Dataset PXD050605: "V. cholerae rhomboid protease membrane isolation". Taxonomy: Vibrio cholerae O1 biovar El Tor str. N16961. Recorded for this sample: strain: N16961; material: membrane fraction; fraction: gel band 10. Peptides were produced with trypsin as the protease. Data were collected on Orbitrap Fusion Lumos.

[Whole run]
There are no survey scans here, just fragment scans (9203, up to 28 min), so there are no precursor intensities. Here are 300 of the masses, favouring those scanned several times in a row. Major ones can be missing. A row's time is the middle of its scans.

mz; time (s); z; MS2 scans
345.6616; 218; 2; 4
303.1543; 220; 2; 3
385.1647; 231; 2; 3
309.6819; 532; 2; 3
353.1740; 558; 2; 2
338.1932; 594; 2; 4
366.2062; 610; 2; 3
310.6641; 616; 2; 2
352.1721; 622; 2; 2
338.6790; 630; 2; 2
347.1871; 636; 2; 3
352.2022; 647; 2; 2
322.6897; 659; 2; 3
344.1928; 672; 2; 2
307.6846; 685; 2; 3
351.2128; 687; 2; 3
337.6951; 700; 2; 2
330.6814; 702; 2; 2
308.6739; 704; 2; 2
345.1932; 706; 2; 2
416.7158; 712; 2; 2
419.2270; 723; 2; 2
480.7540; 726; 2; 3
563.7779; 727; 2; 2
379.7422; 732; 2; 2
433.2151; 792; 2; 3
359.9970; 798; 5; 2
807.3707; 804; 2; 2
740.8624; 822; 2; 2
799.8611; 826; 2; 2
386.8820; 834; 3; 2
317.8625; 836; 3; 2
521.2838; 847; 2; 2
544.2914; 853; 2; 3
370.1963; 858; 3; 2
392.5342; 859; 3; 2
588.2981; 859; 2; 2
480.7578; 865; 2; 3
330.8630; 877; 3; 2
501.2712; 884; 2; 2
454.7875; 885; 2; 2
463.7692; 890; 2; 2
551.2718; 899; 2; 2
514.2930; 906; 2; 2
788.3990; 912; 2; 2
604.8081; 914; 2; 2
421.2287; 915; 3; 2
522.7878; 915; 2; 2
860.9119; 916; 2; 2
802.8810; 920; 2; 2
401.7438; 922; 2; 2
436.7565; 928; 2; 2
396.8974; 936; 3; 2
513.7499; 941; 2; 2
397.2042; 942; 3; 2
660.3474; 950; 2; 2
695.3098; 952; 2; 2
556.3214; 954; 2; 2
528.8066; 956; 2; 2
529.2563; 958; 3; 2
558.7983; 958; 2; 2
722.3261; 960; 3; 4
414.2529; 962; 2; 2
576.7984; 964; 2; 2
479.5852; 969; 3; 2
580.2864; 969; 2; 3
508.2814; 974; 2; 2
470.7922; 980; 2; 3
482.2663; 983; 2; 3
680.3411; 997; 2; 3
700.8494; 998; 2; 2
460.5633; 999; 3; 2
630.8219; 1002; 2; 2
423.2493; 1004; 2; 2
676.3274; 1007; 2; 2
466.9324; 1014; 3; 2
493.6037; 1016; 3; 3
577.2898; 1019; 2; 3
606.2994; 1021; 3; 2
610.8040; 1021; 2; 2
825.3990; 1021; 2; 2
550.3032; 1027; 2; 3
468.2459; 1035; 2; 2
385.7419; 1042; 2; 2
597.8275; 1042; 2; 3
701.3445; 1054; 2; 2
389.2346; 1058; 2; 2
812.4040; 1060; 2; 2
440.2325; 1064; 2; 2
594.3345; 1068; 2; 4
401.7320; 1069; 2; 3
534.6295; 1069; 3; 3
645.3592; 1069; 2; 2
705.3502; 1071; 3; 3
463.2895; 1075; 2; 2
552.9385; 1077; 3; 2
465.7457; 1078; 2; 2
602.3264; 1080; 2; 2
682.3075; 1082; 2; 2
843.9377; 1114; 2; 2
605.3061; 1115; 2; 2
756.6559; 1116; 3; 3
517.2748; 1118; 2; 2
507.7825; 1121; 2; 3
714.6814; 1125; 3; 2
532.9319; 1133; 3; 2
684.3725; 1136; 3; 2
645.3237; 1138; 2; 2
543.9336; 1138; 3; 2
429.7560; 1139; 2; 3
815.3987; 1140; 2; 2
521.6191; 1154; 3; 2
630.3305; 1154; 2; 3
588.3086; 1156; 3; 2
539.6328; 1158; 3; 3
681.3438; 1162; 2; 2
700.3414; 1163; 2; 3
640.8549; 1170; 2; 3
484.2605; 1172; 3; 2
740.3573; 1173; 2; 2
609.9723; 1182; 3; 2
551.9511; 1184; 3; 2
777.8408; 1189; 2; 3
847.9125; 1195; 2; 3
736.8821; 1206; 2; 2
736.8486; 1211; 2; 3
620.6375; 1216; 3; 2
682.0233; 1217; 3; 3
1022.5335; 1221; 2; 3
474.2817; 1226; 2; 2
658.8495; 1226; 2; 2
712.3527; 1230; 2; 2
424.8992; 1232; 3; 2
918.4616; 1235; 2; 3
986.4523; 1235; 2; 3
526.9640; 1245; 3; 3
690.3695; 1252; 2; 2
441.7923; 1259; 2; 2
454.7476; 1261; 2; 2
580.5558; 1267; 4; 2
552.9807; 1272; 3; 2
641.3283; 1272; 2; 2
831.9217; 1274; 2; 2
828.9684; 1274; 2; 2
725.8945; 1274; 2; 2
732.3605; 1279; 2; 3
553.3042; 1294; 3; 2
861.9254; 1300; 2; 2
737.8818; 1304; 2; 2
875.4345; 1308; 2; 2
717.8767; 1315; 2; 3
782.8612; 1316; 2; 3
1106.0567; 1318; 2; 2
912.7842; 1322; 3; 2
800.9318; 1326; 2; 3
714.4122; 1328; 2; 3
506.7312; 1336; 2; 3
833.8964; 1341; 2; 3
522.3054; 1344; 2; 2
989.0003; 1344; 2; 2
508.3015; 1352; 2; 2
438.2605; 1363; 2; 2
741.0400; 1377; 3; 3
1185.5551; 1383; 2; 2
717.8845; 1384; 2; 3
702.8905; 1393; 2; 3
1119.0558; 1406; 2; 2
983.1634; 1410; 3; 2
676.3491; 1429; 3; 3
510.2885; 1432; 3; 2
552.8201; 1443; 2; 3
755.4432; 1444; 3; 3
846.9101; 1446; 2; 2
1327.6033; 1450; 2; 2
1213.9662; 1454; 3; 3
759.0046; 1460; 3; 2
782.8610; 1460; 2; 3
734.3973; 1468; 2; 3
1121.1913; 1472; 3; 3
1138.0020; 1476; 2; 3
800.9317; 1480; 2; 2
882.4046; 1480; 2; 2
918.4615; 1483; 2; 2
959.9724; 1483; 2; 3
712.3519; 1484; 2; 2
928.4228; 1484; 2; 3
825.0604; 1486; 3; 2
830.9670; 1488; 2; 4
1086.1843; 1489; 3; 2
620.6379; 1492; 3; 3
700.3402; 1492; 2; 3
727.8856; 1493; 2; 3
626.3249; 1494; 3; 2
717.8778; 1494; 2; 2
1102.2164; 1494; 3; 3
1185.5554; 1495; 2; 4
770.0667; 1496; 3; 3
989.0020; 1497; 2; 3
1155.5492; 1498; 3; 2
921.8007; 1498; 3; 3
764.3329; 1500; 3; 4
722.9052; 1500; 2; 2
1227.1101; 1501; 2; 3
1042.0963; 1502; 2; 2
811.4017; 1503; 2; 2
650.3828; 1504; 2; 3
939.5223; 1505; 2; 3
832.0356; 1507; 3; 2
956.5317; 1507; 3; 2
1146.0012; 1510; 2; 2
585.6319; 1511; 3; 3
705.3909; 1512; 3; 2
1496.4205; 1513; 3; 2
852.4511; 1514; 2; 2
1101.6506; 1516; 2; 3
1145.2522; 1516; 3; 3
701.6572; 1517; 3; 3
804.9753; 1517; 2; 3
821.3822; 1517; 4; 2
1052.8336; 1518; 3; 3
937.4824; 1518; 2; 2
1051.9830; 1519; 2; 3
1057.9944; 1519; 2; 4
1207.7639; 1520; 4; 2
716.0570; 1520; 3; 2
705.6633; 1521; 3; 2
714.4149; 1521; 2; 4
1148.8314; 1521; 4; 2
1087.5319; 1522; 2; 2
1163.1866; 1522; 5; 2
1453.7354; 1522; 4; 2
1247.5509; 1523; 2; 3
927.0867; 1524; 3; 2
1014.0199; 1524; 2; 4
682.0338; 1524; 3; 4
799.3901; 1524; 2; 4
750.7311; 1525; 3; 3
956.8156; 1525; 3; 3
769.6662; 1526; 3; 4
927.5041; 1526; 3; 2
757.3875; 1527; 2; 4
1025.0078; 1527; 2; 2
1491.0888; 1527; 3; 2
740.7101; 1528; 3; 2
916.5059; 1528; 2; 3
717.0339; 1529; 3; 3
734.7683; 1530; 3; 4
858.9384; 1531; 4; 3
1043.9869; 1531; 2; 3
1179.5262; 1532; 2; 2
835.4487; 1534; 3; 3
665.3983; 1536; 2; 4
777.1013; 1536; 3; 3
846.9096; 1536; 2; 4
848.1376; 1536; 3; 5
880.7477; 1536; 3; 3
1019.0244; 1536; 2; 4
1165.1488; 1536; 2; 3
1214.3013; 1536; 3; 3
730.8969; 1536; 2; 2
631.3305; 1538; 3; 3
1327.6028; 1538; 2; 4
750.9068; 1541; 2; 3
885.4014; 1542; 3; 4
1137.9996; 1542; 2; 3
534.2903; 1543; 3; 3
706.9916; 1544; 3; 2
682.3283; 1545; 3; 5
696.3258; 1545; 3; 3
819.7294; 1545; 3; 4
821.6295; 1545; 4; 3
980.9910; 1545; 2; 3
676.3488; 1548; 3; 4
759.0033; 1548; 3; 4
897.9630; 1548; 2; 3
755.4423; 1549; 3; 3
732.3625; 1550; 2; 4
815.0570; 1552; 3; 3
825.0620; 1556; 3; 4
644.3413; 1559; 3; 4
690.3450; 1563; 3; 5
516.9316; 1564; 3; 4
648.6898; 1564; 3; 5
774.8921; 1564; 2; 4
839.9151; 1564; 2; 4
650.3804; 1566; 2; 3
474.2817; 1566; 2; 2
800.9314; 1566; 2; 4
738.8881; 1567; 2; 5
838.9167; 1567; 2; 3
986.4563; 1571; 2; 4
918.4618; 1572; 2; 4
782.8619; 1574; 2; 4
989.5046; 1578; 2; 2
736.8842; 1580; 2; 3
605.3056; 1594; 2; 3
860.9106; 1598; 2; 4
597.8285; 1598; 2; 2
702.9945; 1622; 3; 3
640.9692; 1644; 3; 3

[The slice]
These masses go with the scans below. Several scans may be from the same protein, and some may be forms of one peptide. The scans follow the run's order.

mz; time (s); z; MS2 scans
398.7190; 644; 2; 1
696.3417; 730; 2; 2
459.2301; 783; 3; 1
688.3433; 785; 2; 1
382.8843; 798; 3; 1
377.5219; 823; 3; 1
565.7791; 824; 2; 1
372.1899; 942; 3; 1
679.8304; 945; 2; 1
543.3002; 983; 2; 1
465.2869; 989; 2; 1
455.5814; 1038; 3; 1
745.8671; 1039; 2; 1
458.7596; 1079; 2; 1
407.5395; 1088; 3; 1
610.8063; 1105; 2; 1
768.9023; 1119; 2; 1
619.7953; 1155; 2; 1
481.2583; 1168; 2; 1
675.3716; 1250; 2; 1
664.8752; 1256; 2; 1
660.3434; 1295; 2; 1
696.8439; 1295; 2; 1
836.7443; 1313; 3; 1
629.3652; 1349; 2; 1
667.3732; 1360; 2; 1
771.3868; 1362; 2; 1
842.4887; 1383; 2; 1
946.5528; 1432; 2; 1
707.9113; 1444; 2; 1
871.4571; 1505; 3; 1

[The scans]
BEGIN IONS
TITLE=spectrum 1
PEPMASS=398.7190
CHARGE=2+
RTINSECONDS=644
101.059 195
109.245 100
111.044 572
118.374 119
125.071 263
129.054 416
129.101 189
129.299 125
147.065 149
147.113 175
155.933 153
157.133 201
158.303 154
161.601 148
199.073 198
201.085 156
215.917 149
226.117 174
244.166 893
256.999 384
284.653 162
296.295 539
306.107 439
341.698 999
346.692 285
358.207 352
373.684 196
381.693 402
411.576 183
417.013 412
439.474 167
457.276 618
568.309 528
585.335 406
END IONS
Candidate: NPQVNPK
Estimated confidence: 99%
Source protein: 3-ketoacyl-CoA thiolase (fadA, Q9KNI0)
Fragment annotation:
| m/z | ion |
|---|---|
| 147.11 | y1 |
| 244.17 | y2 |
| 358.21 | y3 |
| 457.28 | y4 |
| 585.34 | y5 |
| 341.70 | y6^2 |
| 129.10 | y1-18 |
| 568.31 | y5-17 |

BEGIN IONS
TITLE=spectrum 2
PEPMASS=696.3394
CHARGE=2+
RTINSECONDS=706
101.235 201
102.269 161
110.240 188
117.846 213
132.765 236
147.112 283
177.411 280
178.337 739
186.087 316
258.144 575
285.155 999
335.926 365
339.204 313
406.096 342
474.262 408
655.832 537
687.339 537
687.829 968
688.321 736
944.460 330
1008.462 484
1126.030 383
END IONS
Candidate: QGVVYM(+15.99)HSAQQK
Estimated confidence: 90%
Source protein: Lipoprotein (VC_A1016, Q9KKT4)
Fragment annotation:
| m/z | ion |
|---|---|
| 147.11 | y1 |
| 474.26 | y4 |
| 1008.46 | y8 |
| 186.09 | b2 |
| 285.16 | b3 |
| 258.14 | y2-17 |
| 944.46 | y8-64 |
| 687.34 | parent-18^2 |
| 687.83 | parent-17^2 |

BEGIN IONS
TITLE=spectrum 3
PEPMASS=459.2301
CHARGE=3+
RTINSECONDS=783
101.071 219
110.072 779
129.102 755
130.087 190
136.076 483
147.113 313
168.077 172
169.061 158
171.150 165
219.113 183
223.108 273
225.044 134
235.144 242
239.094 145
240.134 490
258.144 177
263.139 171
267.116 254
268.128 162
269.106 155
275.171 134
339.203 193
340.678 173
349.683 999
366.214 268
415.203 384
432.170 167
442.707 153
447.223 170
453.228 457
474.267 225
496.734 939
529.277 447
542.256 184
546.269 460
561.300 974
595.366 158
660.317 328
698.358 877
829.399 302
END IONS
Candidate: QGVVYMHSAQQK
Estimated confidence: 99%
Source protein: Lipoprotein (VC_A1016, Q9KKT4)
Fragment annotation:
| m/z | ion |
|---|---|
| 147.11 | y1 |
| 275.17 | y2 |
| 474.27 | y4 |
| 561.30 | y5 |
| 698.36 | y6 |
| 349.68 | y6^2 |
| 829.40 | y7 |
| 415.20 | y7^2 |
| 496.73 | y8^2 |
| 546.27 | y9^2 |
| 129.10 | y1-18 |
| 130.09 | y1-17 |
| 258.14 | y2-17 |
| 340.68 | y6-18^2 |
| 168.08 | b2-18 |
| 169.06 | b2-17 |
| 268.13 | b3-17 |
| 366.21 | b4-18 |
| 529.28 | b5-18 |
| 660.32 | b6-18 |
| 442.71 | b8-18^2 |
| 542.26 | b10-18^2 |
| 101.07 | a1 |
| 453.23 | parent-18^3 |
| 235.14 | internal-VY-28 |
| 263.14 | internal-VY |
| 269.11 | internal-MH |
| 432.17 | internal-YMH |
| 110.07 | Imm-H |
| 136.08 | Imm-Y |

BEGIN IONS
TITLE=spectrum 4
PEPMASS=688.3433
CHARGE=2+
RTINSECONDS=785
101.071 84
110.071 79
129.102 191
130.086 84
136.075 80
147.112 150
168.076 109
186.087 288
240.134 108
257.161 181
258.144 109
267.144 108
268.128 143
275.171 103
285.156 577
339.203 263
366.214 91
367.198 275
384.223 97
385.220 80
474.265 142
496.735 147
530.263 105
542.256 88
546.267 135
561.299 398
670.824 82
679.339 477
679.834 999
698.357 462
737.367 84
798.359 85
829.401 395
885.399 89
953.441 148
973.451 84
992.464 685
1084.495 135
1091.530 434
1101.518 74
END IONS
Same neutral mass as scan 3, in a different charge state and at about the same time. Recurring here: scan 3's y1, y2, y4, y5, y6, y7, y8^2 and y9^2.
Candidate: QGVVYMHSAQQK
Estimated confidence: 99%
Source protein: Lipoprotein (VC_A1016, Q9KKT4)
Fragment annotation:
| m/z | ion |
|---|---|
| 147.11 | y1 |
| 275.17 | y2 |
| 474.27 | y4 |
| 561.30 | y5 |
| 698.36 | y6 |
| 829.40 | y7 |
| 992.46 | y8 |
| 496.74 | y8^2 |
| 1091.53 | y9 |
| 546.27 | y9^2 |
| 186.09 | b2 |
| 285.16 | b3 |
| 384.22 | b4 |
| 973.45 | b9 |
| 1101.52 | b10 |
| 129.10 | y1-18 |
| 130.09 | y1-17 |
| 258.14 | y2-17 |
| 385.22 | y3-18 |
| 168.08 | b2-18 |
| 267.14 | b3-18 |
| 268.13 | b3-17 |
| 366.21 | b4-18 |
| 367.20 | b4-17 |
| 530.26 | b5-17 |
| 798.36 | b7-17 |
| 885.40 | b8-17 |
| 1084.50 | b10-17 |
| 542.26 | b10-18^2 |
| 101.07 | a1 |
| 257.16 | a3 |
| 679.34 | parent-18^2 |
| 679.83 | parent-17^2 |
| 110.07 | Imm-H |
| 136.08 | Imm-Y |

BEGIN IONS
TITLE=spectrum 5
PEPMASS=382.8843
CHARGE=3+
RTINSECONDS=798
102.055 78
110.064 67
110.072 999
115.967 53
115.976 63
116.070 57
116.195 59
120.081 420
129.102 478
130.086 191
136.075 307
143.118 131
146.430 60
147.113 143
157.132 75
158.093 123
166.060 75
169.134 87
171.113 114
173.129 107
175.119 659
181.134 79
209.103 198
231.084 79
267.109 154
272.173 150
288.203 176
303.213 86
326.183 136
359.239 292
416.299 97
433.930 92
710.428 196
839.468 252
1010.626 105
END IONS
Candidate: VAHETLHALR
Estimated confidence: 95%
Source protein: Bifunctional aspartokinase/homoserine dehydrogenase (VC_2684, Q9KNP7)
Fragment annotation:
| m/z | ion |
|---|---|
| 175.12 | y1 |
| 288.20 | y2 |
| 359.24 | y3 |
| 710.43 | y6 |
| 839.47 | y7 |
| 326.18 | y8^3 |
| 171.11 | b2 |
| 158.09 | y1-17 |
| 143.12 | a2 |
| 209.10 | internal-AH |
| 267.11 | internal-HE |
| 102.06 | Imm-E |
| 110.07 | Imm-H |

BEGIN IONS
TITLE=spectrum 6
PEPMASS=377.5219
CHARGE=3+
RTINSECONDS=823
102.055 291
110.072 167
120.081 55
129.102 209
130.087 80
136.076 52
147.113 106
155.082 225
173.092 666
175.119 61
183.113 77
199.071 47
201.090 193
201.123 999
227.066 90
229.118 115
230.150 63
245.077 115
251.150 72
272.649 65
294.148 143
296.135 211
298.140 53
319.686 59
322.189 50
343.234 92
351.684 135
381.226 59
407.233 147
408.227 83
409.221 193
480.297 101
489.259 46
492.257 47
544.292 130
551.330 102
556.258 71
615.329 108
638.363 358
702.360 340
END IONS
Candidate: AEDLSAHLM(+15.99)K
Estimated confidence: 99%
Source protein: 3-ketoacyl-CoA thiolase (fadA, Q9KNI0)
Fragment annotation:
| m/z | ion |
|---|---|
| 147.11 | y1 |
| 294.15 | y2 |
| 407.23 | y3 |
| 544.29 | y4 |
| 272.65 | y4^2 |
| 615.33 | y5 |
| 702.36 | y6 |
| 351.68 | y6^2 |
| 408.23 | y7^2 |
| 201.09 | b2 |
| 129.10 | y1-18 |
| 130.09 | y1-17 |
| 230.15 | y2-64 |
| 343.23 | y3-64 |
| 480.30 | y4-64 |
| 551.33 | y5-64 |
| 638.36 | y6-64 |
| 319.69 | y6-64^2 |
| 173.09 | a2 |
| 296.14 | internal-SAH |
| 322.19 | internal-AHL |
| 409.22 | internal-LSAH |
| 102.06 | Imm-E |
| 110.07 | Imm-H |

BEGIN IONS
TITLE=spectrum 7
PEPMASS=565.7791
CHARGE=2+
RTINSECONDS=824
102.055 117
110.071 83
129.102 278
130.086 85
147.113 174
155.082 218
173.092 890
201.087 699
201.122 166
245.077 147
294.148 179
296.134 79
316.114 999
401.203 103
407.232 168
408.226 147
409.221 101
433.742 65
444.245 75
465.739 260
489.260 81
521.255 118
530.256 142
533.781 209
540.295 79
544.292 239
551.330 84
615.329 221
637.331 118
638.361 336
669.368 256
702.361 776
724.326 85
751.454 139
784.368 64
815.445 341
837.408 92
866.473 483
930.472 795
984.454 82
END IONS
The same neutral mass as scan 6, at another charge and at about the same time. The peaks in common include scan 6's b2, y1, y2, y3, y4, y5, y6 and y7^2.
Candidate: AEDLSAHLM(+15.99)K
Estimated confidence: 99%
Source protein: 3-ketoacyl-CoA thiolase (fadA, Q9KNI0)
Fragment annotation:
| m/z | ion |
|---|---|
| 147.11 | y1 |
| 294.15 | y2 |
| 407.23 | y3 |
| 544.29 | y4 |
| 615.33 | y5 |
| 702.36 | y6 |
| 815.45 | y7 |
| 408.23 | y7^2 |
| 930.47 | y8 |
| 465.74 | y8^2 |
| 530.26 | y9^2 |
| 201.09 | b2 |
| 316.11 | b3 |
| 724.33 | b7 |
| 837.41 | b8 |
| 984.45 | b9 |
| 129.10 | y1-18 |
| 130.09 | y1-17 |
| 551.33 | y5-64 |
| 638.36 | y6-64 |
| 866.47 | y8-64 |
| 433.74 | y8-64^2 |
| 521.26 | y9-18^2 |
| 173.09 | a2 |
| 533.78 | parent-64^2 |
| 201.12 | internal-LS |
| 245.08 | internal-ED |
| 296.13 | internal-SAH |
| 409.22 | internal-LSAH |
| 102.06 | Imm-E |
| 110.07 | Imm-H |

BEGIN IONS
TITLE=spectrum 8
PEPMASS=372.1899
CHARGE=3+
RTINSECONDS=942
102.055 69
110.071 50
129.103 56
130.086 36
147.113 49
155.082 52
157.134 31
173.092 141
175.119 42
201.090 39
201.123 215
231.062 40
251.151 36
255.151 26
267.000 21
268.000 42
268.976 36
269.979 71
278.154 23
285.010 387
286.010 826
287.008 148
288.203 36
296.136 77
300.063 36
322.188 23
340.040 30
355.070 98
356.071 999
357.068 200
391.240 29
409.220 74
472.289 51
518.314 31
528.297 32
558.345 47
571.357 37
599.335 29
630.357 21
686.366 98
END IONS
Against scan 7, the neutral mass is about 16.00 Da lighter. Shared peaks include that scan's b2 and y1. Shifted by that mass: scan 7's y2 to 278.15, y3 to 391.24, y4 to 528.30, y5 to 599.34, y6 to 686.37.
Candidate: AEDLSAHLMK
Estimated confidence: 90%
Source protein: 3-ketoacyl-CoA thiolase (fadA, Q9KNI0)
Fragment annotation:
| m/z | ion |
|---|---|
| 147.11 | y1 |
| 278.15 | y2 |
| 391.24 | y3 |
| 528.30 | y4 |
| 599.34 | y5 |
| 686.37 | y6 |
| 201.09 | b2 |
| 129.10 | y1-18 |
| 130.09 | y1-17 |
| 173.09 | a2 |
| 102.06 | Imm-E |
| 110.07 | Imm-H |

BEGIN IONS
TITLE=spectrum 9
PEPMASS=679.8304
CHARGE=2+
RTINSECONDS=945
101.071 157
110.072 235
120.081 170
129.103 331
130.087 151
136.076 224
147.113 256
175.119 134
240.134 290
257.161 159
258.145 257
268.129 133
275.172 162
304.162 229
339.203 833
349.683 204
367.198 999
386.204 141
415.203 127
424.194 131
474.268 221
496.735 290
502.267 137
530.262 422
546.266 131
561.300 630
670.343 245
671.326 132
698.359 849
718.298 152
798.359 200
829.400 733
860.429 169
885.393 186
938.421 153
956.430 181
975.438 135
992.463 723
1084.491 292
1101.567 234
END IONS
Against scan 3, this peptide measures about 17.02 Da lighter. Recurring here: that scan's y4, y5, y6, y6^2, y7, y7^2, y8^2 and y9^2.
Candidate: (-17.03)-QGVVYMHSAQQK
Estimated confidence: 99%
Source protein: Lipoprotein (VC_A1016, Q9KKT4)
Fragment annotation:
| m/z | ion |
|---|---|
| 147.11 | y1 |
| 275.17 | y2 |
| 474.27 | y4 |
| 561.30 | y5 |
| 698.36 | y6 |
| 349.68 | y6^2 |
| 829.40 | y7 |
| 415.20 | y7^2 |
| 992.46 | y8 |
| 496.74 | y8^2 |
| 546.27 | y9^2 |
| 268.13 | b3 |
| 367.20 | b4 |
| 530.26 | b5 |
| 798.36 | b7 |
| 885.39 | b8 |
| 956.43 | b9 |
| 1084.49 | b10 |
| 129.10 | y1-18 |
| 130.09 | y1-17 |
| 257.16 | y2-18 |
| 258.15 | y2-17 |
| 386.20 | y3-17 |
| 975.44 | y8-17 |
| 938.42 | b9-18 |
| 240.13 | a3 |
| 339.20 | a4 |
| 502.27 | a5 |
| 424.19 | internal-HSAQ |
| 101.07 | Imm-Q |
| 110.07 | Imm-H |
| 136.08 | Imm-Y |

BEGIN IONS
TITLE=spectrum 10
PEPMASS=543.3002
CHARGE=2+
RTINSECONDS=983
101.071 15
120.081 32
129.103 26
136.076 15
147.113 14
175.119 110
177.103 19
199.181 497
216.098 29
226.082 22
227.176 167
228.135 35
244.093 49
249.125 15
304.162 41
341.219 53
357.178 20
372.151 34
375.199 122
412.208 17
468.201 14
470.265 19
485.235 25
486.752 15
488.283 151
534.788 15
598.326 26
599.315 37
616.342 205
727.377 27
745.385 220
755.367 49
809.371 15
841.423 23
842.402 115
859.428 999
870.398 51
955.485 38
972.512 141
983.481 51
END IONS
Candidate: LLNEQLAER
Estimated confidence: 99%
Source protein: Bifunctional aspartokinase/homoserine dehydrogenase (VC_2684, Q9KNP7)
Fragment annotation:
| m/z | ion |
|---|---|
| 175.12 | y1 |
| 304.16 | y2 |
| 375.20 | y3 |
| 488.28 | y4 |
| 616.34 | y5 |
| 745.39 | y6 |
| 859.43 | y7 |
| 972.51 | y8 |
| 227.18 | b2 |
| 341.22 | b3 |
| 470.27 | b4 |
| 598.33 | b5 |
| 599.32 | y5-17 |
| 727.38 | y6-18 |
| 841.42 | y7-18 |
| 842.40 | y7-17 |
| 955.49 | y8-17 |
| 199.18 | a2 |
| 534.79 | parent-17^2 |
| 216.10 | internal-NE-28 |
| 226.08 | internal-NE-18 |
| 228.14 | internal-LN |
| 244.09 | internal-NE |
| 357.18 | internal-LNE |
| 372.15 | internal-NEQ |
| 485.24 | internal-LNEQ |
| 101.07 | Imm-Q |

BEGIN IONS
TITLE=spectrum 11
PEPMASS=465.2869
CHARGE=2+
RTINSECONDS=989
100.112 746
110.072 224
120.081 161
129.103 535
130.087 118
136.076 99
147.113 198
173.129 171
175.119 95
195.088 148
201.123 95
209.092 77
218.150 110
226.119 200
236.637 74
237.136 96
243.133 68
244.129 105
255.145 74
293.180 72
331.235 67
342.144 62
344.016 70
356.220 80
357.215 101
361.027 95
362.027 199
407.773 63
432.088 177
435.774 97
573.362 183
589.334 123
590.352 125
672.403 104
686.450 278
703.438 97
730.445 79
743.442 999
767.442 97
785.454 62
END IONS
Candidate: DKLLEIAK
Estimated confidence: 99%
Source protein: Ribosomal RNA small subunit methyltransferase I (rsmI, Q9KUD9)
Fragment annotation:
| m/z | ion |
|---|---|
| 147.11 | y1 |
| 218.15 | y2 |
| 331.24 | y3 |
| 573.36 | y5 |
| 686.45 | y6 |
| 407.77 | y7^2 |
| 244.13 | b2 |
| 357.22 | b3 |
| 129.10 | y1-18 |
| 130.09 | y1-17 |
| 201.12 | y2-17 |
| 226.12 | b2-18 |
| 356.22 | internal-LLE |

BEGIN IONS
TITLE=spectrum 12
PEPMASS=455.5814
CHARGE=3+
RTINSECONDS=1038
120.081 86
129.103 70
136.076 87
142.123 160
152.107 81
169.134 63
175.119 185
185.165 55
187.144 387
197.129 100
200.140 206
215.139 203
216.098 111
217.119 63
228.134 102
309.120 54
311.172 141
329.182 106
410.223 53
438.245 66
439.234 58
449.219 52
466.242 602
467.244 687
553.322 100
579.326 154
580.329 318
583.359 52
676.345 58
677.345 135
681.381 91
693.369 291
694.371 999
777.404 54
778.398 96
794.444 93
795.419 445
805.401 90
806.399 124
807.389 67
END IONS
Candidate: VQEDVLQHLQR
Estimated confidence: 90%
Source protein: Bifunctional aspartokinase/homoserine dehydrogenase (VC_2684, Q9KNP7)
Fragment annotation:
| m/z | ion |
|---|---|
| 175.12 | y1 |
| 553.32 | y4 |
| 681.38 | y5 |
| 228.13 | b2 |
| 466.24 | b8-18^2 |
| 200.14 | a2 |
| 329.18 | a3 |

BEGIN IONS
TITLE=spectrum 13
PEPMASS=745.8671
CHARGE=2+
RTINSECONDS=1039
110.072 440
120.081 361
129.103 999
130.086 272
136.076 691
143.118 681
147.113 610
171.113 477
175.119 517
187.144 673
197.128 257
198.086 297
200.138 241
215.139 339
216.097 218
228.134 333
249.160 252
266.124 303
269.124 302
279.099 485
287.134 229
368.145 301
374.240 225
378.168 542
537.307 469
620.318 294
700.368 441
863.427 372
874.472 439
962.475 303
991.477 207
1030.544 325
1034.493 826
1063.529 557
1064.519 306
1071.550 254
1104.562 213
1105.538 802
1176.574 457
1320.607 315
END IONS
Candidate: VAGSAAGNYYYQVK
Estimated confidence: 99%
Source protein: Bifunctional aspartokinase/homoserine dehydrogenase (VC_2684, Q9KNP7)
Fragment annotation:
| m/z | ion |
|---|---|
| 147.11 | y1 |
| 374.24 | y3 |
| 537.31 | y4 |
| 700.37 | y5 |
| 863.43 | y6 |
| 1034.49 | y8 |
| 1105.54 | y9 |
| 1176.57 | y10 |
| 1320.61 | y12 |
| 171.11 | b2 |
| 228.13 | b3 |
| 129.10 | y1-18 |
| 130.09 | y1-17 |
| 143.12 | a2 |
| 200.14 | a3 |
| 198.09 | internal-AGS-18 |
| 216.10 | internal-AGS |
| 287.13 | internal-AGSA |
| 136.08 | Imm-Y |

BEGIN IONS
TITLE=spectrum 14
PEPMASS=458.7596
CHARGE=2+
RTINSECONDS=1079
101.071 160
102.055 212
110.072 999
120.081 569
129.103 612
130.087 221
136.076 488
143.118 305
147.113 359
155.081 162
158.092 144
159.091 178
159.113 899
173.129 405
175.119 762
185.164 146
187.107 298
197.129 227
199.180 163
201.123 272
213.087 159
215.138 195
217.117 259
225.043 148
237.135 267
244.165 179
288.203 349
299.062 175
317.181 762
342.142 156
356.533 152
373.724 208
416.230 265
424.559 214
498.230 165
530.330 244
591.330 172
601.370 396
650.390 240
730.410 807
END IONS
Candidate: SVEALELR
Estimated confidence: 90%
Source protein: Biopolymer transport protein ExbB-related protein (VC_1547, Q9KRT8)
Fragment annotation:
| m/z | ion |
|---|---|
| 175.12 | y1 |
| 288.20 | y2 |
| 530.33 | y4 |
| 601.37 | y5 |
| 730.41 | y6 |
| 187.11 | b2 |
| 158.09 | y1-17 |
| 159.11 | a2 |
| 102.06 | Imm-E |

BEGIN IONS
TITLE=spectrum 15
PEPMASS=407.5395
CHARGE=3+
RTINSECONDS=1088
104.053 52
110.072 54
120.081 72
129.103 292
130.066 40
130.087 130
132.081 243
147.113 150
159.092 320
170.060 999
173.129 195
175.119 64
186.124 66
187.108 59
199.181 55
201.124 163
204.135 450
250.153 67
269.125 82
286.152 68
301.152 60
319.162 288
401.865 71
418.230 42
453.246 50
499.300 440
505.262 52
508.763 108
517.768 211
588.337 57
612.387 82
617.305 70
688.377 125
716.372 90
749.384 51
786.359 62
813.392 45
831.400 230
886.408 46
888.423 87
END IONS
Candidate: WERPFSVDGK
Estimated confidence: 99%
Source protein: Lipoprotein (VC_A1016, Q9KKT4)
Fragment annotation:
| m/z | ion |
|---|---|
| 147.11 | y1 |
| 204.14 | y2 |
| 319.16 | y3 |
| 418.23 | y4 |
| 505.26 | y5 |
| 749.38 | y7 |
| 453.25 | y8^2 |
| 517.77 | y9^2 |
| 129.10 | y1-18 |
| 130.09 | y1-17 |
| 186.12 | y2-18 |
| 187.11 | y2-17 |
| 301.15 | y3-18 |
| 508.76 | y9-18^2 |
| 786.36 | b6-17 |
| 401.87 | parent-17^3 |
| 120.08 | Imm-F |
| 159.09 | Imm-W |

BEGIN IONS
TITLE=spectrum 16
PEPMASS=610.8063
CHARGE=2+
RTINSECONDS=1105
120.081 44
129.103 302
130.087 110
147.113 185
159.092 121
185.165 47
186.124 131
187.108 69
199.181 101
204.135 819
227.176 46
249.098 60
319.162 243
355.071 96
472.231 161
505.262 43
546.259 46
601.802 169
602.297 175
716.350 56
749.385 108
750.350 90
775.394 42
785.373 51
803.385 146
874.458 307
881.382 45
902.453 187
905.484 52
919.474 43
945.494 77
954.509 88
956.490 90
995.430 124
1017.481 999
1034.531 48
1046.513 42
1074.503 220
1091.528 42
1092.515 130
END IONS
Same neutral mass as scan 15, in a different charge state and at about the same time. Shared peaks include that scan's y1, y2, y3, y5 and y7.
Candidate: WERPFSVDGK
Estimated confidence: 99%
Source protein: Lipoprotein (VC_A1016, Q9KKT4)
Fragment annotation:
| m/z | ion |
|---|---|
| 147.11 | y1 |
| 204.14 | y2 |
| 319.16 | y3 |
| 505.26 | y5 |
| 749.39 | y7 |
| 905.48 | y8 |
| 1034.53 | y9 |
| 472.23 | b3 |
| 716.35 | b5 |
| 803.39 | b6 |
| 902.45 | b7 |
| 1017.48 | b8 |
| 1074.50 | b9 |
| 129.10 | y1-18 |
| 130.09 | y1-17 |
| 186.12 | y2-18 |
| 187.11 | y2-17 |
| 785.37 | b6-18 |
| 775.39 | a6 |
| 874.46 | a7 |
| 1046.51 | a9 |
| 601.80 | parent-18^2 |
| 602.30 | parent-17^2 |
| 546.26 | internal-PFSVD |
| 120.08 | Imm-F |
| 159.09 | Imm-W |

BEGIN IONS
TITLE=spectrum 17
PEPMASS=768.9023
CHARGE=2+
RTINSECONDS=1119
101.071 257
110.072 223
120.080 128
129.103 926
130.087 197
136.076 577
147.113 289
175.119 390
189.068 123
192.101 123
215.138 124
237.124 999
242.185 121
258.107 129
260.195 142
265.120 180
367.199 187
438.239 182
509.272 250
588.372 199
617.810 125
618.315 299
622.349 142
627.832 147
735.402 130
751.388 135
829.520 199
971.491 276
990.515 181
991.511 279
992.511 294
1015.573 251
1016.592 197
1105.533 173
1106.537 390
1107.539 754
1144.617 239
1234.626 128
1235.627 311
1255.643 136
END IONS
Candidate: TYQEGELQTQVLK
Estimated confidence: 99%
Source protein: Lipoprotein-releasing system ATP-binding protein LolD (lolD, P57066)
Fragment annotation:
| m/z | ion |
|---|---|
| 147.11 | y1 |
| 260.20 | y2 |
| 588.37 | y5 |
| 829.52 | y7 |
| 1015.57 | y9 |
| 1144.62 | y10 |
| 265.12 | b2 |
| 129.10 | y1-18 |
| 130.09 | y1-17 |
| 242.19 | y2-18 |
| 1255.64 | y11-17 |
| 627.83 | y11-18^2 |
| 237.12 | a2 |
| 101.07 | Imm-Q |
| 136.08 | Imm-Y |

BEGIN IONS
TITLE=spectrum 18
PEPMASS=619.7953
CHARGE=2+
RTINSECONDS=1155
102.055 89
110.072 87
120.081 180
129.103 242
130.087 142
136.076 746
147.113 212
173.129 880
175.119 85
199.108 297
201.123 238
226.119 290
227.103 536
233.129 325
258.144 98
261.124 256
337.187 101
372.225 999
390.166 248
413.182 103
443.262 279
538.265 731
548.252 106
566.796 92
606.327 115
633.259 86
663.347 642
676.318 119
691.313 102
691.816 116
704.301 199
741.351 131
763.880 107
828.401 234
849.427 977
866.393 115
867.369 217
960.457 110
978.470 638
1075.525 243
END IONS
Candidate: YPEWGYAPQK
Estimated confidence: 99%
Source protein: Protein F-related protein (VC_A0659, Q9KLT2)
Fragment annotation:
| m/z | ion |
|---|---|
| 147.11 | y1 |
| 372.23 | y3 |
| 443.26 | y4 |
| 606.33 | y5 |
| 663.35 | y6 |
| 849.43 | y7 |
| 978.47 | y8 |
| 1075.53 | y9 |
| 538.27 | y9^2 |
| 261.12 | b2 |
| 390.17 | b3 |
| 867.37 | b7 |
| 129.10 | y1-18 |
| 130.09 | y1-17 |
| 258.14 | y2-17 |
| 960.46 | y8-18 |
| 233.13 | a2 |
| 199.11 | internal-PE-28 |
| 226.12 | internal-PQ |
| 227.10 | internal-PE |
| 413.18 | internal-PEW |
| 704.30 | internal-PEWGYA |
| 102.06 | Imm-E |
| 136.08 | Imm-Y |

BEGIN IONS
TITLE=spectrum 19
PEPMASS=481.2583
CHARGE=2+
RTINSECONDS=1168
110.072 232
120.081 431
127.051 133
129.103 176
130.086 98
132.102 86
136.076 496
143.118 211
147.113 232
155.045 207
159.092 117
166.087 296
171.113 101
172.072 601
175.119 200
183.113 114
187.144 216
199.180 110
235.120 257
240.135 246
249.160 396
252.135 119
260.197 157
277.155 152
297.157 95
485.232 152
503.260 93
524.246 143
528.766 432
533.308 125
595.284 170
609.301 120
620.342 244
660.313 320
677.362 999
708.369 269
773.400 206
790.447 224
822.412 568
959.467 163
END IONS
Candidate: GNIGSSWLK
Estimated confidence: 99%
Source protein: Bifunctional aspartokinase/homoserine dehydrogenase (VC_2684, Q9KNP7)
Fragment annotation:
| m/z | ion |
|---|---|
| 147.11 | y1 |
| 260.20 | y2 |
| 533.31 | y4 |
| 620.34 | y5 |
| 677.36 | y6 |
| 790.45 | y7 |
| 172.07 | b2 |
| 129.10 | y1-18 |
| 130.09 | y1-17 |
| 155.05 | b2-17 |
| 159.09 | Imm-W |

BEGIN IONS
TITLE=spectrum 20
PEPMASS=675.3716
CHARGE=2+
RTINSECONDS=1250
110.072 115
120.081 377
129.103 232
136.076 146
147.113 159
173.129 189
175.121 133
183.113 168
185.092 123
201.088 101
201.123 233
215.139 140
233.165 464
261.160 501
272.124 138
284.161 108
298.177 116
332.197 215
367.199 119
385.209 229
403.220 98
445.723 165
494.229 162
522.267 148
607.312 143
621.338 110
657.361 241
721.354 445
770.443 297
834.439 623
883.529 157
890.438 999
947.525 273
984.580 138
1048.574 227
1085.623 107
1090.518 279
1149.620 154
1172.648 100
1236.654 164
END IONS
Candidate: ISTTLINLM(+15.99)EAK
Estimated confidence: 99%
Source protein: 3-ketoacyl-CoA thiolase (fadA, Q9KNI0)
Fragment annotation:
| m/z | ion |
|---|---|
| 147.11 | y1 |
| 494.23 | y4 |
| 607.31 | y5 |
| 721.35 | y6 |
| 834.44 | y7 |
| 947.53 | y8 |
| 1048.57 | y9 |
| 1149.62 | y10 |
| 1236.65 | y11 |
| 201.12 | b2 |
| 403.22 | b4 |
| 129.10 | y1-18 |
| 657.36 | y6-64 |
| 770.44 | y7-64 |
| 883.53 | y8-64 |
| 984.58 | y9-64 |
| 1085.62 | y10-64 |
| 1172.65 | y11-64 |
| 183.11 | b2-18 |
| 284.16 | b3-18 |
| 385.21 | b4-18 |
| 173.13 | a2 |

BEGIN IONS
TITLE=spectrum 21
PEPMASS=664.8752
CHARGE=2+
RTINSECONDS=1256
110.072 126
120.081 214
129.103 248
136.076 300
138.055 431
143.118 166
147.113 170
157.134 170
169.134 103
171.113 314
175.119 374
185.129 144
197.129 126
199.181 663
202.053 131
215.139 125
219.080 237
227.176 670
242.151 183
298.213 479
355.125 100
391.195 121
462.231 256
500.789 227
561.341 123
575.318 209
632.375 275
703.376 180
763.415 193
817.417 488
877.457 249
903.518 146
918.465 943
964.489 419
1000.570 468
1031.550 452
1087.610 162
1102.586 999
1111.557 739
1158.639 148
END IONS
Candidate: LLALTNQLATDR
Estimated confidence: 90%
Source protein: Smp protein, putative (VC_2346, Q9KPM1)
Fragment annotation:
| m/z | ion |
|---|---|
| 175.12 | y1 |
| 391.20 | y3 |
| 462.23 | y4 |
| 575.32 | y5 |
| 703.38 | y6 |
| 817.42 | y7 |
| 918.47 | y8 |
| 1031.55 | y9 |
| 1102.59 | y10 |
| 227.18 | b2 |
| 298.21 | b3 |
| 199.18 | a2 |
| 157.13 | internal-LA-28 |
| 185.13 | internal-LA |
| 197.13 | internal-LT-18 |
| 215.14 | internal-LT |
| 242.15 | internal-QL |

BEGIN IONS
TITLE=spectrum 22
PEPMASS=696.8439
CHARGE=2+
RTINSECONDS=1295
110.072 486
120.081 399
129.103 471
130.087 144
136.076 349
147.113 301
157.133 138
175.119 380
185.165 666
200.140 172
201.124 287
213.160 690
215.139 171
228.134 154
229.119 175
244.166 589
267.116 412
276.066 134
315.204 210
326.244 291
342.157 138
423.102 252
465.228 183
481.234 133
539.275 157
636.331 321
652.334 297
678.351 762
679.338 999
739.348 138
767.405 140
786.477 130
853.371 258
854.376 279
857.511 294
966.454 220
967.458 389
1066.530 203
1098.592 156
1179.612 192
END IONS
Candidate: M(+15.99)FNDNLLDVAPK
Estimated confidence: 80%
Other possibilities: C(+57.02)DM(+15.99)IAEGIIGAVK (10%)
Source protein: Protein F-related protein (VC_A0659, Q9KLT2), if the peptide is right
Fragment annotation, taking the likeliest candidate:
| m/z | ion |
|---|---|
| 147.11 | y1 |
| 244.17 | y2 |
| 315.20 | y3 |
| 1098.59 | y10 |
| 129.10 | y1-18 |
| 130.09 | y1-17 |
| 267.12 | a2 |
| 120.08 | Imm-F |

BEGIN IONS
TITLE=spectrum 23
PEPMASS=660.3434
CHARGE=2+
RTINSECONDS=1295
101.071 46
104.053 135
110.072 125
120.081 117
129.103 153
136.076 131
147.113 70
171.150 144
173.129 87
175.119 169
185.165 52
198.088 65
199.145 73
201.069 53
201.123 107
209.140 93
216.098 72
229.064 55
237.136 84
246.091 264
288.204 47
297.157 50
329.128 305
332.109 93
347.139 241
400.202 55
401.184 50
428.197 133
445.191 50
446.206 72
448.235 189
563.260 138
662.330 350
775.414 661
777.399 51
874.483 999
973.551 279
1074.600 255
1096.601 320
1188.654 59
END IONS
Candidate: MNTVVIVDC(+57.02)LR
Estimated confidence: 99%
Source protein: 3-ketoacyl-CoA thiolase (fadA, Q9KNI0)
Fragment annotation:
| m/z | ion |
|---|---|
| 175.12 | y1 |
| 288.20 | y2 |
| 448.24 | y3 |
| 563.26 | y4 |
| 662.33 | y5 |
| 775.41 | y6 |
| 874.48 | y7 |
| 973.55 | y8 |
| 1074.60 | y9 |
| 246.09 | b2 |
| 347.14 | b3 |
| 446.21 | b4 |
| 229.06 | b2-17 |
| 329.13 | b3-18 |
| 428.20 | b4-18 |
| 171.15 | internal-VV-28 |
| 173.13 | internal-TV-28 |
| 198.09 | internal-NT-18 |
| 199.15 | internal-VV |
| 201.12 | internal-TV |
| 216.10 | internal-NT |
| 104.05 | Imm-M |

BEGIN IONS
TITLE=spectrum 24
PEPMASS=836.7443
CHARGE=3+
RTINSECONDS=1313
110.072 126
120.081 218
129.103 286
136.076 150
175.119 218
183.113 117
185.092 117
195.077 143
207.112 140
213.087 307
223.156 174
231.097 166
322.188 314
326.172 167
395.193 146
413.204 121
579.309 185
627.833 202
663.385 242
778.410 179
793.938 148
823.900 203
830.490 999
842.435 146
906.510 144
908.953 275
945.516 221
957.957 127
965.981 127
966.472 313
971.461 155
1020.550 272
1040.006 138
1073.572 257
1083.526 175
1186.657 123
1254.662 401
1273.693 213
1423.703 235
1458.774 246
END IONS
Candidate: ETLSFNGLYDNPHNKDVLEFR
Estimated confidence: 99%
Source protein: Lipoprotein (VC_A1016, Q9KKT4)
Fragment annotation:
| m/z | ion |
|---|---|
| 175.12 | y1 |
| 322.19 | y2 |
| 663.39 | y5 |
| 778.41 | y6 |
| 906.51 | y7 |
| 1020.55 | y8 |
| 579.31 | y9^2 |
| 1254.66 | y10 |
| 627.83 | y10^2 |
| 823.90 | y13^2 |
| 908.95 | y15^2 |
| 965.98 | y16^2 |
| 231.10 | b2 |
| 213.09 | b2-18 |
| 326.17 | b3-18 |
| 413.20 | b4-18 |
| 110.07 | Imm-H |
| 120.08 | Imm-F |
| 136.08 | Imm-Y |

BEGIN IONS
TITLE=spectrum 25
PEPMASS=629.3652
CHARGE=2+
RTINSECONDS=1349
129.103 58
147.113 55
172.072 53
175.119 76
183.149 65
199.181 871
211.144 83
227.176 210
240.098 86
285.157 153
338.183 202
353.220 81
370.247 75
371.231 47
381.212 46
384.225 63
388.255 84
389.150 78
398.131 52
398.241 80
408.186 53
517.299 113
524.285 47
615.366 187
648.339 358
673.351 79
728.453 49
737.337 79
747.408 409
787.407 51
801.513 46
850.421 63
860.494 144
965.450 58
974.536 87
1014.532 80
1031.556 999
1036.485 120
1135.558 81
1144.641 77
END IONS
Candidate: LIGNLVMEQLK
Estimated confidence: 99%
Source protein: Transcriptional repressor NrdR (nrdR, Q9KPU0)
Fragment annotation:
| m/z | ion |
|---|---|
| 147.11 | y1 |
| 388.26 | y3 |
| 517.30 | y4 |
| 648.34 | y5 |
| 747.41 | y6 |
| 860.49 | y7 |
| 974.54 | y8 |
| 1031.56 | y9 |
| 1144.64 | y10 |
| 227.18 | b2 |
| 398.24 | b4 |
| 129.10 | y1-18 |
| 370.25 | y3-18 |
| 371.23 | y3-17 |
| 1014.53 | y9-17 |
| 381.21 | b4-17 |
| 199.18 | a2 |
| 172.07 | internal-GN |
| 285.16 | internal-IGN |
| 384.23 | internal-GNLV |
| 389.15 | internal-MEQ |

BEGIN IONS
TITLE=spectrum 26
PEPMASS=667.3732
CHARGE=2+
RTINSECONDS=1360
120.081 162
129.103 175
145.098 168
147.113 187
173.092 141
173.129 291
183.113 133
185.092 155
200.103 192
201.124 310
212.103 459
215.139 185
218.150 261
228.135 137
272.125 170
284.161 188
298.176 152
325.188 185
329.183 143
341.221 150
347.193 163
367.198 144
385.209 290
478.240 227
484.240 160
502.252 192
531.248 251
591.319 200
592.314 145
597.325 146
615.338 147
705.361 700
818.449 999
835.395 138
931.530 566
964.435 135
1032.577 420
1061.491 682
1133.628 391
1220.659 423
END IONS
Relative to scan 20, the neutral mass is about 16.00 Da lighter. Recurring here: that scan's b2 and y1. Shifted by that mass: scan 20's y5 to 591.32, y6 to 705.36, y7 to 818.45, y8 to 931.53, y9 to 1032.58.
Candidate: ISTTLINLMEAK
Estimated confidence: 99%
Source protein: 3-ketoacyl-CoA thiolase (fadA, Q9KNI0)
Fragment annotation:
| m/z | ion |
|---|---|
| 147.11 | y1 |
| 218.15 | y2 |
| 347.19 | y3 |
| 591.32 | y5 |
| 705.36 | y6 |
| 818.45 | y7 |
| 931.53 | y8 |
| 1032.58 | y9 |
| 1133.63 | y10 |
| 1220.66 | y11 |
| 201.12 | b2 |
| 129.10 | y1-18 |
| 329.18 | y3-18 |
| 183.11 | b2-18 |
| 284.16 | b3-18 |
| 385.21 | b4-18 |
| 173.13 | a2 |
| 215.14 | internal-TL |
| 228.14 | internal-IN |
| 341.22 | internal-LIN |

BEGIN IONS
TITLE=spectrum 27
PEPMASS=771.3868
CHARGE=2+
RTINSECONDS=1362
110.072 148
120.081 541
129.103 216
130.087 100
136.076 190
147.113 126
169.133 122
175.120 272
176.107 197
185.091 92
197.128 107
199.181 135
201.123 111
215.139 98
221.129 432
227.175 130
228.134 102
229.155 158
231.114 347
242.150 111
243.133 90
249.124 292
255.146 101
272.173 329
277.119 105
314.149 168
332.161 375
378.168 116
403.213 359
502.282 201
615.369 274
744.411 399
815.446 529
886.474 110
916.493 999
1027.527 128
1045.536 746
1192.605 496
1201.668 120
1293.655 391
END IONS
Candidate: FTTFETAELVMPR
Estimated confidence: 99%
Source protein: Transcriptional repressor NrdR (nrdR, Q9KPU0)
Fragment annotation:
| m/z | ion |
|---|---|
| 175.12 | y1 |
| 272.17 | y2 |
| 403.21 | y3 |
| 502.28 | y4 |
| 615.37 | y5 |
| 744.41 | y6 |
| 815.45 | y7 |
| 916.49 | y8 |
| 1045.54 | y9 |
| 1192.61 | y10 |
| 1293.66 | y11 |
| 249.12 | b2 |
| 255.15 | y2-17 |
| 1027.53 | y9-18 |
| 231.11 | b2-18 |
| 332.16 | b3-18 |
| 221.13 | a2 |
| 215.14 | internal-EL-28 |
| 243.13 | internal-EL |
| 277.12 | internal-FE |
| 378.17 | internal-TFE |
| 120.08 | Imm-F |

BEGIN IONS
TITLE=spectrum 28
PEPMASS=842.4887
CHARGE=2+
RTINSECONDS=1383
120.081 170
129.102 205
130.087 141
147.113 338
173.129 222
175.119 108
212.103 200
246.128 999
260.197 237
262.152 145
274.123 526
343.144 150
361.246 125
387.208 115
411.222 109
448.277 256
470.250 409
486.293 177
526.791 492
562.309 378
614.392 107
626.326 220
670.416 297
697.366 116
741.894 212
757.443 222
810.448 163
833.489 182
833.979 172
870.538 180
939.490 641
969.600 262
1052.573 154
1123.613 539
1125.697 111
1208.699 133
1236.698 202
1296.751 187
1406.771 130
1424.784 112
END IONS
Candidate: RPVSADAIELAISTIK
Estimated confidence: 99%
Source protein: Transcriptional repressor NrdR (nrdR, Q9KPU0)
Fragment annotation:
| m/z | ion |
|---|---|
| 147.11 | y1 |
| 260.20 | y2 |
| 361.25 | y3 |
| 448.28 | y4 |
| 626.33 | b6 |
| 697.37 | b7 |
| 810.45 | b8 |
| 939.49 | b9 |
| 470.25 | b9^2 |
| 1052.57 | b10 |
| 526.79 | b10^2 |
| 1123.61 | b11 |
| 562.31 | b11^2 |
| 1236.70 | b12 |
| 1424.78 | b14 |
| 129.10 | y1-18 |
| 130.09 | y1-17 |
| 614.39 | y6-18 |
| 969.60 | y9-18 |
| 1406.77 | b14-18 |
| 1208.70 | a12 |
| 833.49 | parent-18^2 |
| 833.98 | parent-17^2 |

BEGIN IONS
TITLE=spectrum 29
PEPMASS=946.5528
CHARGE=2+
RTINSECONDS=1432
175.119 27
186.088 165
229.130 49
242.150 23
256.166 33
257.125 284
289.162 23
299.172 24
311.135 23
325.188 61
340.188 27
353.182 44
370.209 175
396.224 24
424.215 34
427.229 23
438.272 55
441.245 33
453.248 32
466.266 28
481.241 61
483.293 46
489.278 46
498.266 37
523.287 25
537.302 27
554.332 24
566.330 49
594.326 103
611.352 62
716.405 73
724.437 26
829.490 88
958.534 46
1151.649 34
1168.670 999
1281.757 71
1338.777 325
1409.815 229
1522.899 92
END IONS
Candidate: NAALLAGLPIEIGAVTVNR
Estimated confidence: 99%
Source protein: 3-ketoacyl-CoA thiolase (fadA, Q9KNI0)
Fragment annotation:
| m/z | ion |
|---|---|
| 175.12 | y1 |
| 289.16 | y2 |
| 489.28 | y4 |
| 716.41 | y7 |
| 829.49 | y8 |
| 958.53 | y9 |
| 1168.67 | y11 |
| 1281.76 | y12 |
| 1338.78 | y13 |
| 1409.82 | y14 |
| 1522.90 | y15 |
| 186.09 | b2 |
| 257.13 | b3 |
| 370.21 | b4 |
| 483.29 | b5 |
| 554.33 | b6 |
| 611.35 | b7 |
| 724.44 | b8 |
| 1151.65 | y11-17 |
| 353.18 | b4-17 |
| 466.27 | b5-17 |
| 537.30 | b6-17 |
| 594.33 | b7-17 |
| 229.13 | a3 |
| 242.15 | internal-LAG |
| 256.17 | internal-AAL |
| 340.19 | internal-PIE |

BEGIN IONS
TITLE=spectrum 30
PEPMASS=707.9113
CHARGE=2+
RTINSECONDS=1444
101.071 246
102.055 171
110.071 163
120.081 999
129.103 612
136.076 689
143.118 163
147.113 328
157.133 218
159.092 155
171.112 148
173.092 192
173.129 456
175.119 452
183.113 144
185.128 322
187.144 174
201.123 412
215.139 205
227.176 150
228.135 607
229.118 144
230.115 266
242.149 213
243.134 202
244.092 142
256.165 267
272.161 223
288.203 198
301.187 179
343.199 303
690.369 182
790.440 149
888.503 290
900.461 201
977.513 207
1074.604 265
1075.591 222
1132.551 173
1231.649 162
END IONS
Candidate: LNLSVTDLLDIAK
Estimated confidence: 90%
Source protein: HTH cro/C1-type domain-containing protein (VC_A0958, Q9KKZ2)
Fragment annotation:
| m/z | ion |
|---|---|
| 147.11 | y1 |
| 888.50 | y8 |
| 1074.60 | y10 |
| 228.14 | b2 |
| 129.10 | y1-18 |
| 201.12 | y2-17 |

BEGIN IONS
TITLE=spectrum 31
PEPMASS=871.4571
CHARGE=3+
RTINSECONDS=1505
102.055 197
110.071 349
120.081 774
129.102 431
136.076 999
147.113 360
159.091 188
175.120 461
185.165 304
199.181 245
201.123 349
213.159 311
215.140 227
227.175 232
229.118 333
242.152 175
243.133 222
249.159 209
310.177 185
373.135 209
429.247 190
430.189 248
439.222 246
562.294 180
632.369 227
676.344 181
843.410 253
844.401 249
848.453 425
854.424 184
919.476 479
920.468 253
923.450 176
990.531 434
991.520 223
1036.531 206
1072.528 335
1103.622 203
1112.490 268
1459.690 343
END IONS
Candidate: LVFDASIYDSEGVLLAASESALSVR
Estimated confidence: 90%
Source protein: Smp protein, putative (VC_2346, Q9KPM1)
Fragment annotation:
| m/z | ion |
|---|---|
| 175.12 | y1 |
| 632.37 | y6 |
| 848.45 | y8 |
| 919.48 | y9 |
| 990.53 | y10 |
| 1103.62 | y11 |
| 213.16 | b2 |
| 185.17 | a2 |
| 102.06 | Imm-E |
| 120.08 | Imm-F |
| 136.08 | Imm-Y |

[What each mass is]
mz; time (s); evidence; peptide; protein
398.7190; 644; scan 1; NPQVNPK; fadA
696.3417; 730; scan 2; QGVVYM(+15.99)HSAQQK; Lipoprotein (Q9KKT4)
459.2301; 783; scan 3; QGVVYMHSAQQK; Lipoprotein (Q9KKT4)
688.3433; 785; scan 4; QGVVYMHSAQQK; Lipoprotein (Q9KKT4)
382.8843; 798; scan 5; VAHETLHALR; Bifunctional aspartokinase/homoserine dehydrogenase (Q9KNP7)
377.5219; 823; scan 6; AEDLSAHLM(+15.99)K; fadA
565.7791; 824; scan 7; AEDLSAHLM(+15.99)K; fadA
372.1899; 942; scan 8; AEDLSAHLMK; fadA
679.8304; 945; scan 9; (-17.03)-QGVVYMHSAQQK; Lipoprotein (Q9KKT4)
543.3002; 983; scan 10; LLNEQLAER; Bifunctional aspartokinase/homoserine dehydrogenase (Q9KNP7)
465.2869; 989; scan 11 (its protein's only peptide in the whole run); DKLLEIAK; rsmI (rests on one peptide)
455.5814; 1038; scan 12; VQEDVLQHLQR; Bifunctional aspartokinase/homoserine dehydrogenase (Q9KNP7)
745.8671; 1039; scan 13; VAGSAAGNYYYQVK; Bifunctional aspartokinase/homoserine dehydrogenase (Q9KNP7)
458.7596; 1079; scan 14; SVEALELR; Biopolymer transport protein ExbB-related protein (Q9KRT8)
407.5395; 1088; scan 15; WERPFSVDGK; Lipoprotein (Q9KKT4)
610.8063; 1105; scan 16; WERPFSVDGK; Lipoprotein (Q9KKT4)
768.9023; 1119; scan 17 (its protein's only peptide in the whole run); TYQEGELQTQVLK; lolD (rests on one peptide)
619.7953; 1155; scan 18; YPEWGYAPQK; Protein F-related protein (Q9KLT2)
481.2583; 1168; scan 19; GNIGSSWLK; Bifunctional aspartokinase/homoserine dehydrogenase (Q9KNP7)
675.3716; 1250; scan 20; ISTTLINLM(+15.99)EAK; fadA
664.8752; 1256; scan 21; LLALTNQLATDR; Smp protein, putative (Q9KPM1)
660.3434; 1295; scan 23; MNTVVIVDC(+57.02)LR; fadA
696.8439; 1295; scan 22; M(+15.99)FNDNLLDVAPK (uncertain); Protein F-related protein (Q9KLT2), if the peptide is right
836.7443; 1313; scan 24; ETLSFNGLYDNPHNKDVLEFR; Lipoprotein (Q9KKT4)
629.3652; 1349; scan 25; LIGNLVMEQLK; nrdR
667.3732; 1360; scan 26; ISTTLINLMEAK; fadA
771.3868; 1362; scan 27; FTTFETAELVMPR; nrdR
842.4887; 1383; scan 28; RPVSADAIELAISTIK; nrdR
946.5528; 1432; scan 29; NAALLAGLPIEIGAVTVNR; fadA
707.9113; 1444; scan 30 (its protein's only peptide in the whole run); LNLSVTDLLDIAK; HTH cro/C1-type domain-containing protein (Q9KKZ2) (rests on one peptide)
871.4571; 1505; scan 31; LVFDASIYDSEGVLLAASESALSVR; Smp protein, putative (Q9KPM1)

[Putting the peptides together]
- Scans 1, 6, 7, 8, 20, 23, 26 and 29: 5 peptides of 3-ketoacyl-CoA thiolase (fadA, Q9KNI0). These scans cover residues 1-11, 27-36, 42-48, 71-89 and 352-363 of its 387 residues.
- Scans 2, 3, 4, 9, 15, 16 and 24: 3 peptides of Lipoprotein (VC_A1016, Q9KKT4). These scans cover residues 33-75 of its 133 residues.
- Scans 5, 10, 12, 13 and 19: 5 peptides of Bifunctional aspartokinase/homoserine dehydrogenase (VC_2684, Q9KNP7). These scans cover residues 63-72, 325-335, 459-467, 567-580 and 710-718 of its 803 residues.
- Scans 21 and 31: 2 peptides of Smp protein, putative (VC_2346, Q9KPM1). These scans cover residues 94-130 of its 228 residues.
- Scans 25, 27 and 28: 3 peptides of Transcriptional repressor NrdR (nrdR, Q9KPU0). These scans cover residues 38-50, 77-92 and 107-117 of its 149 residues.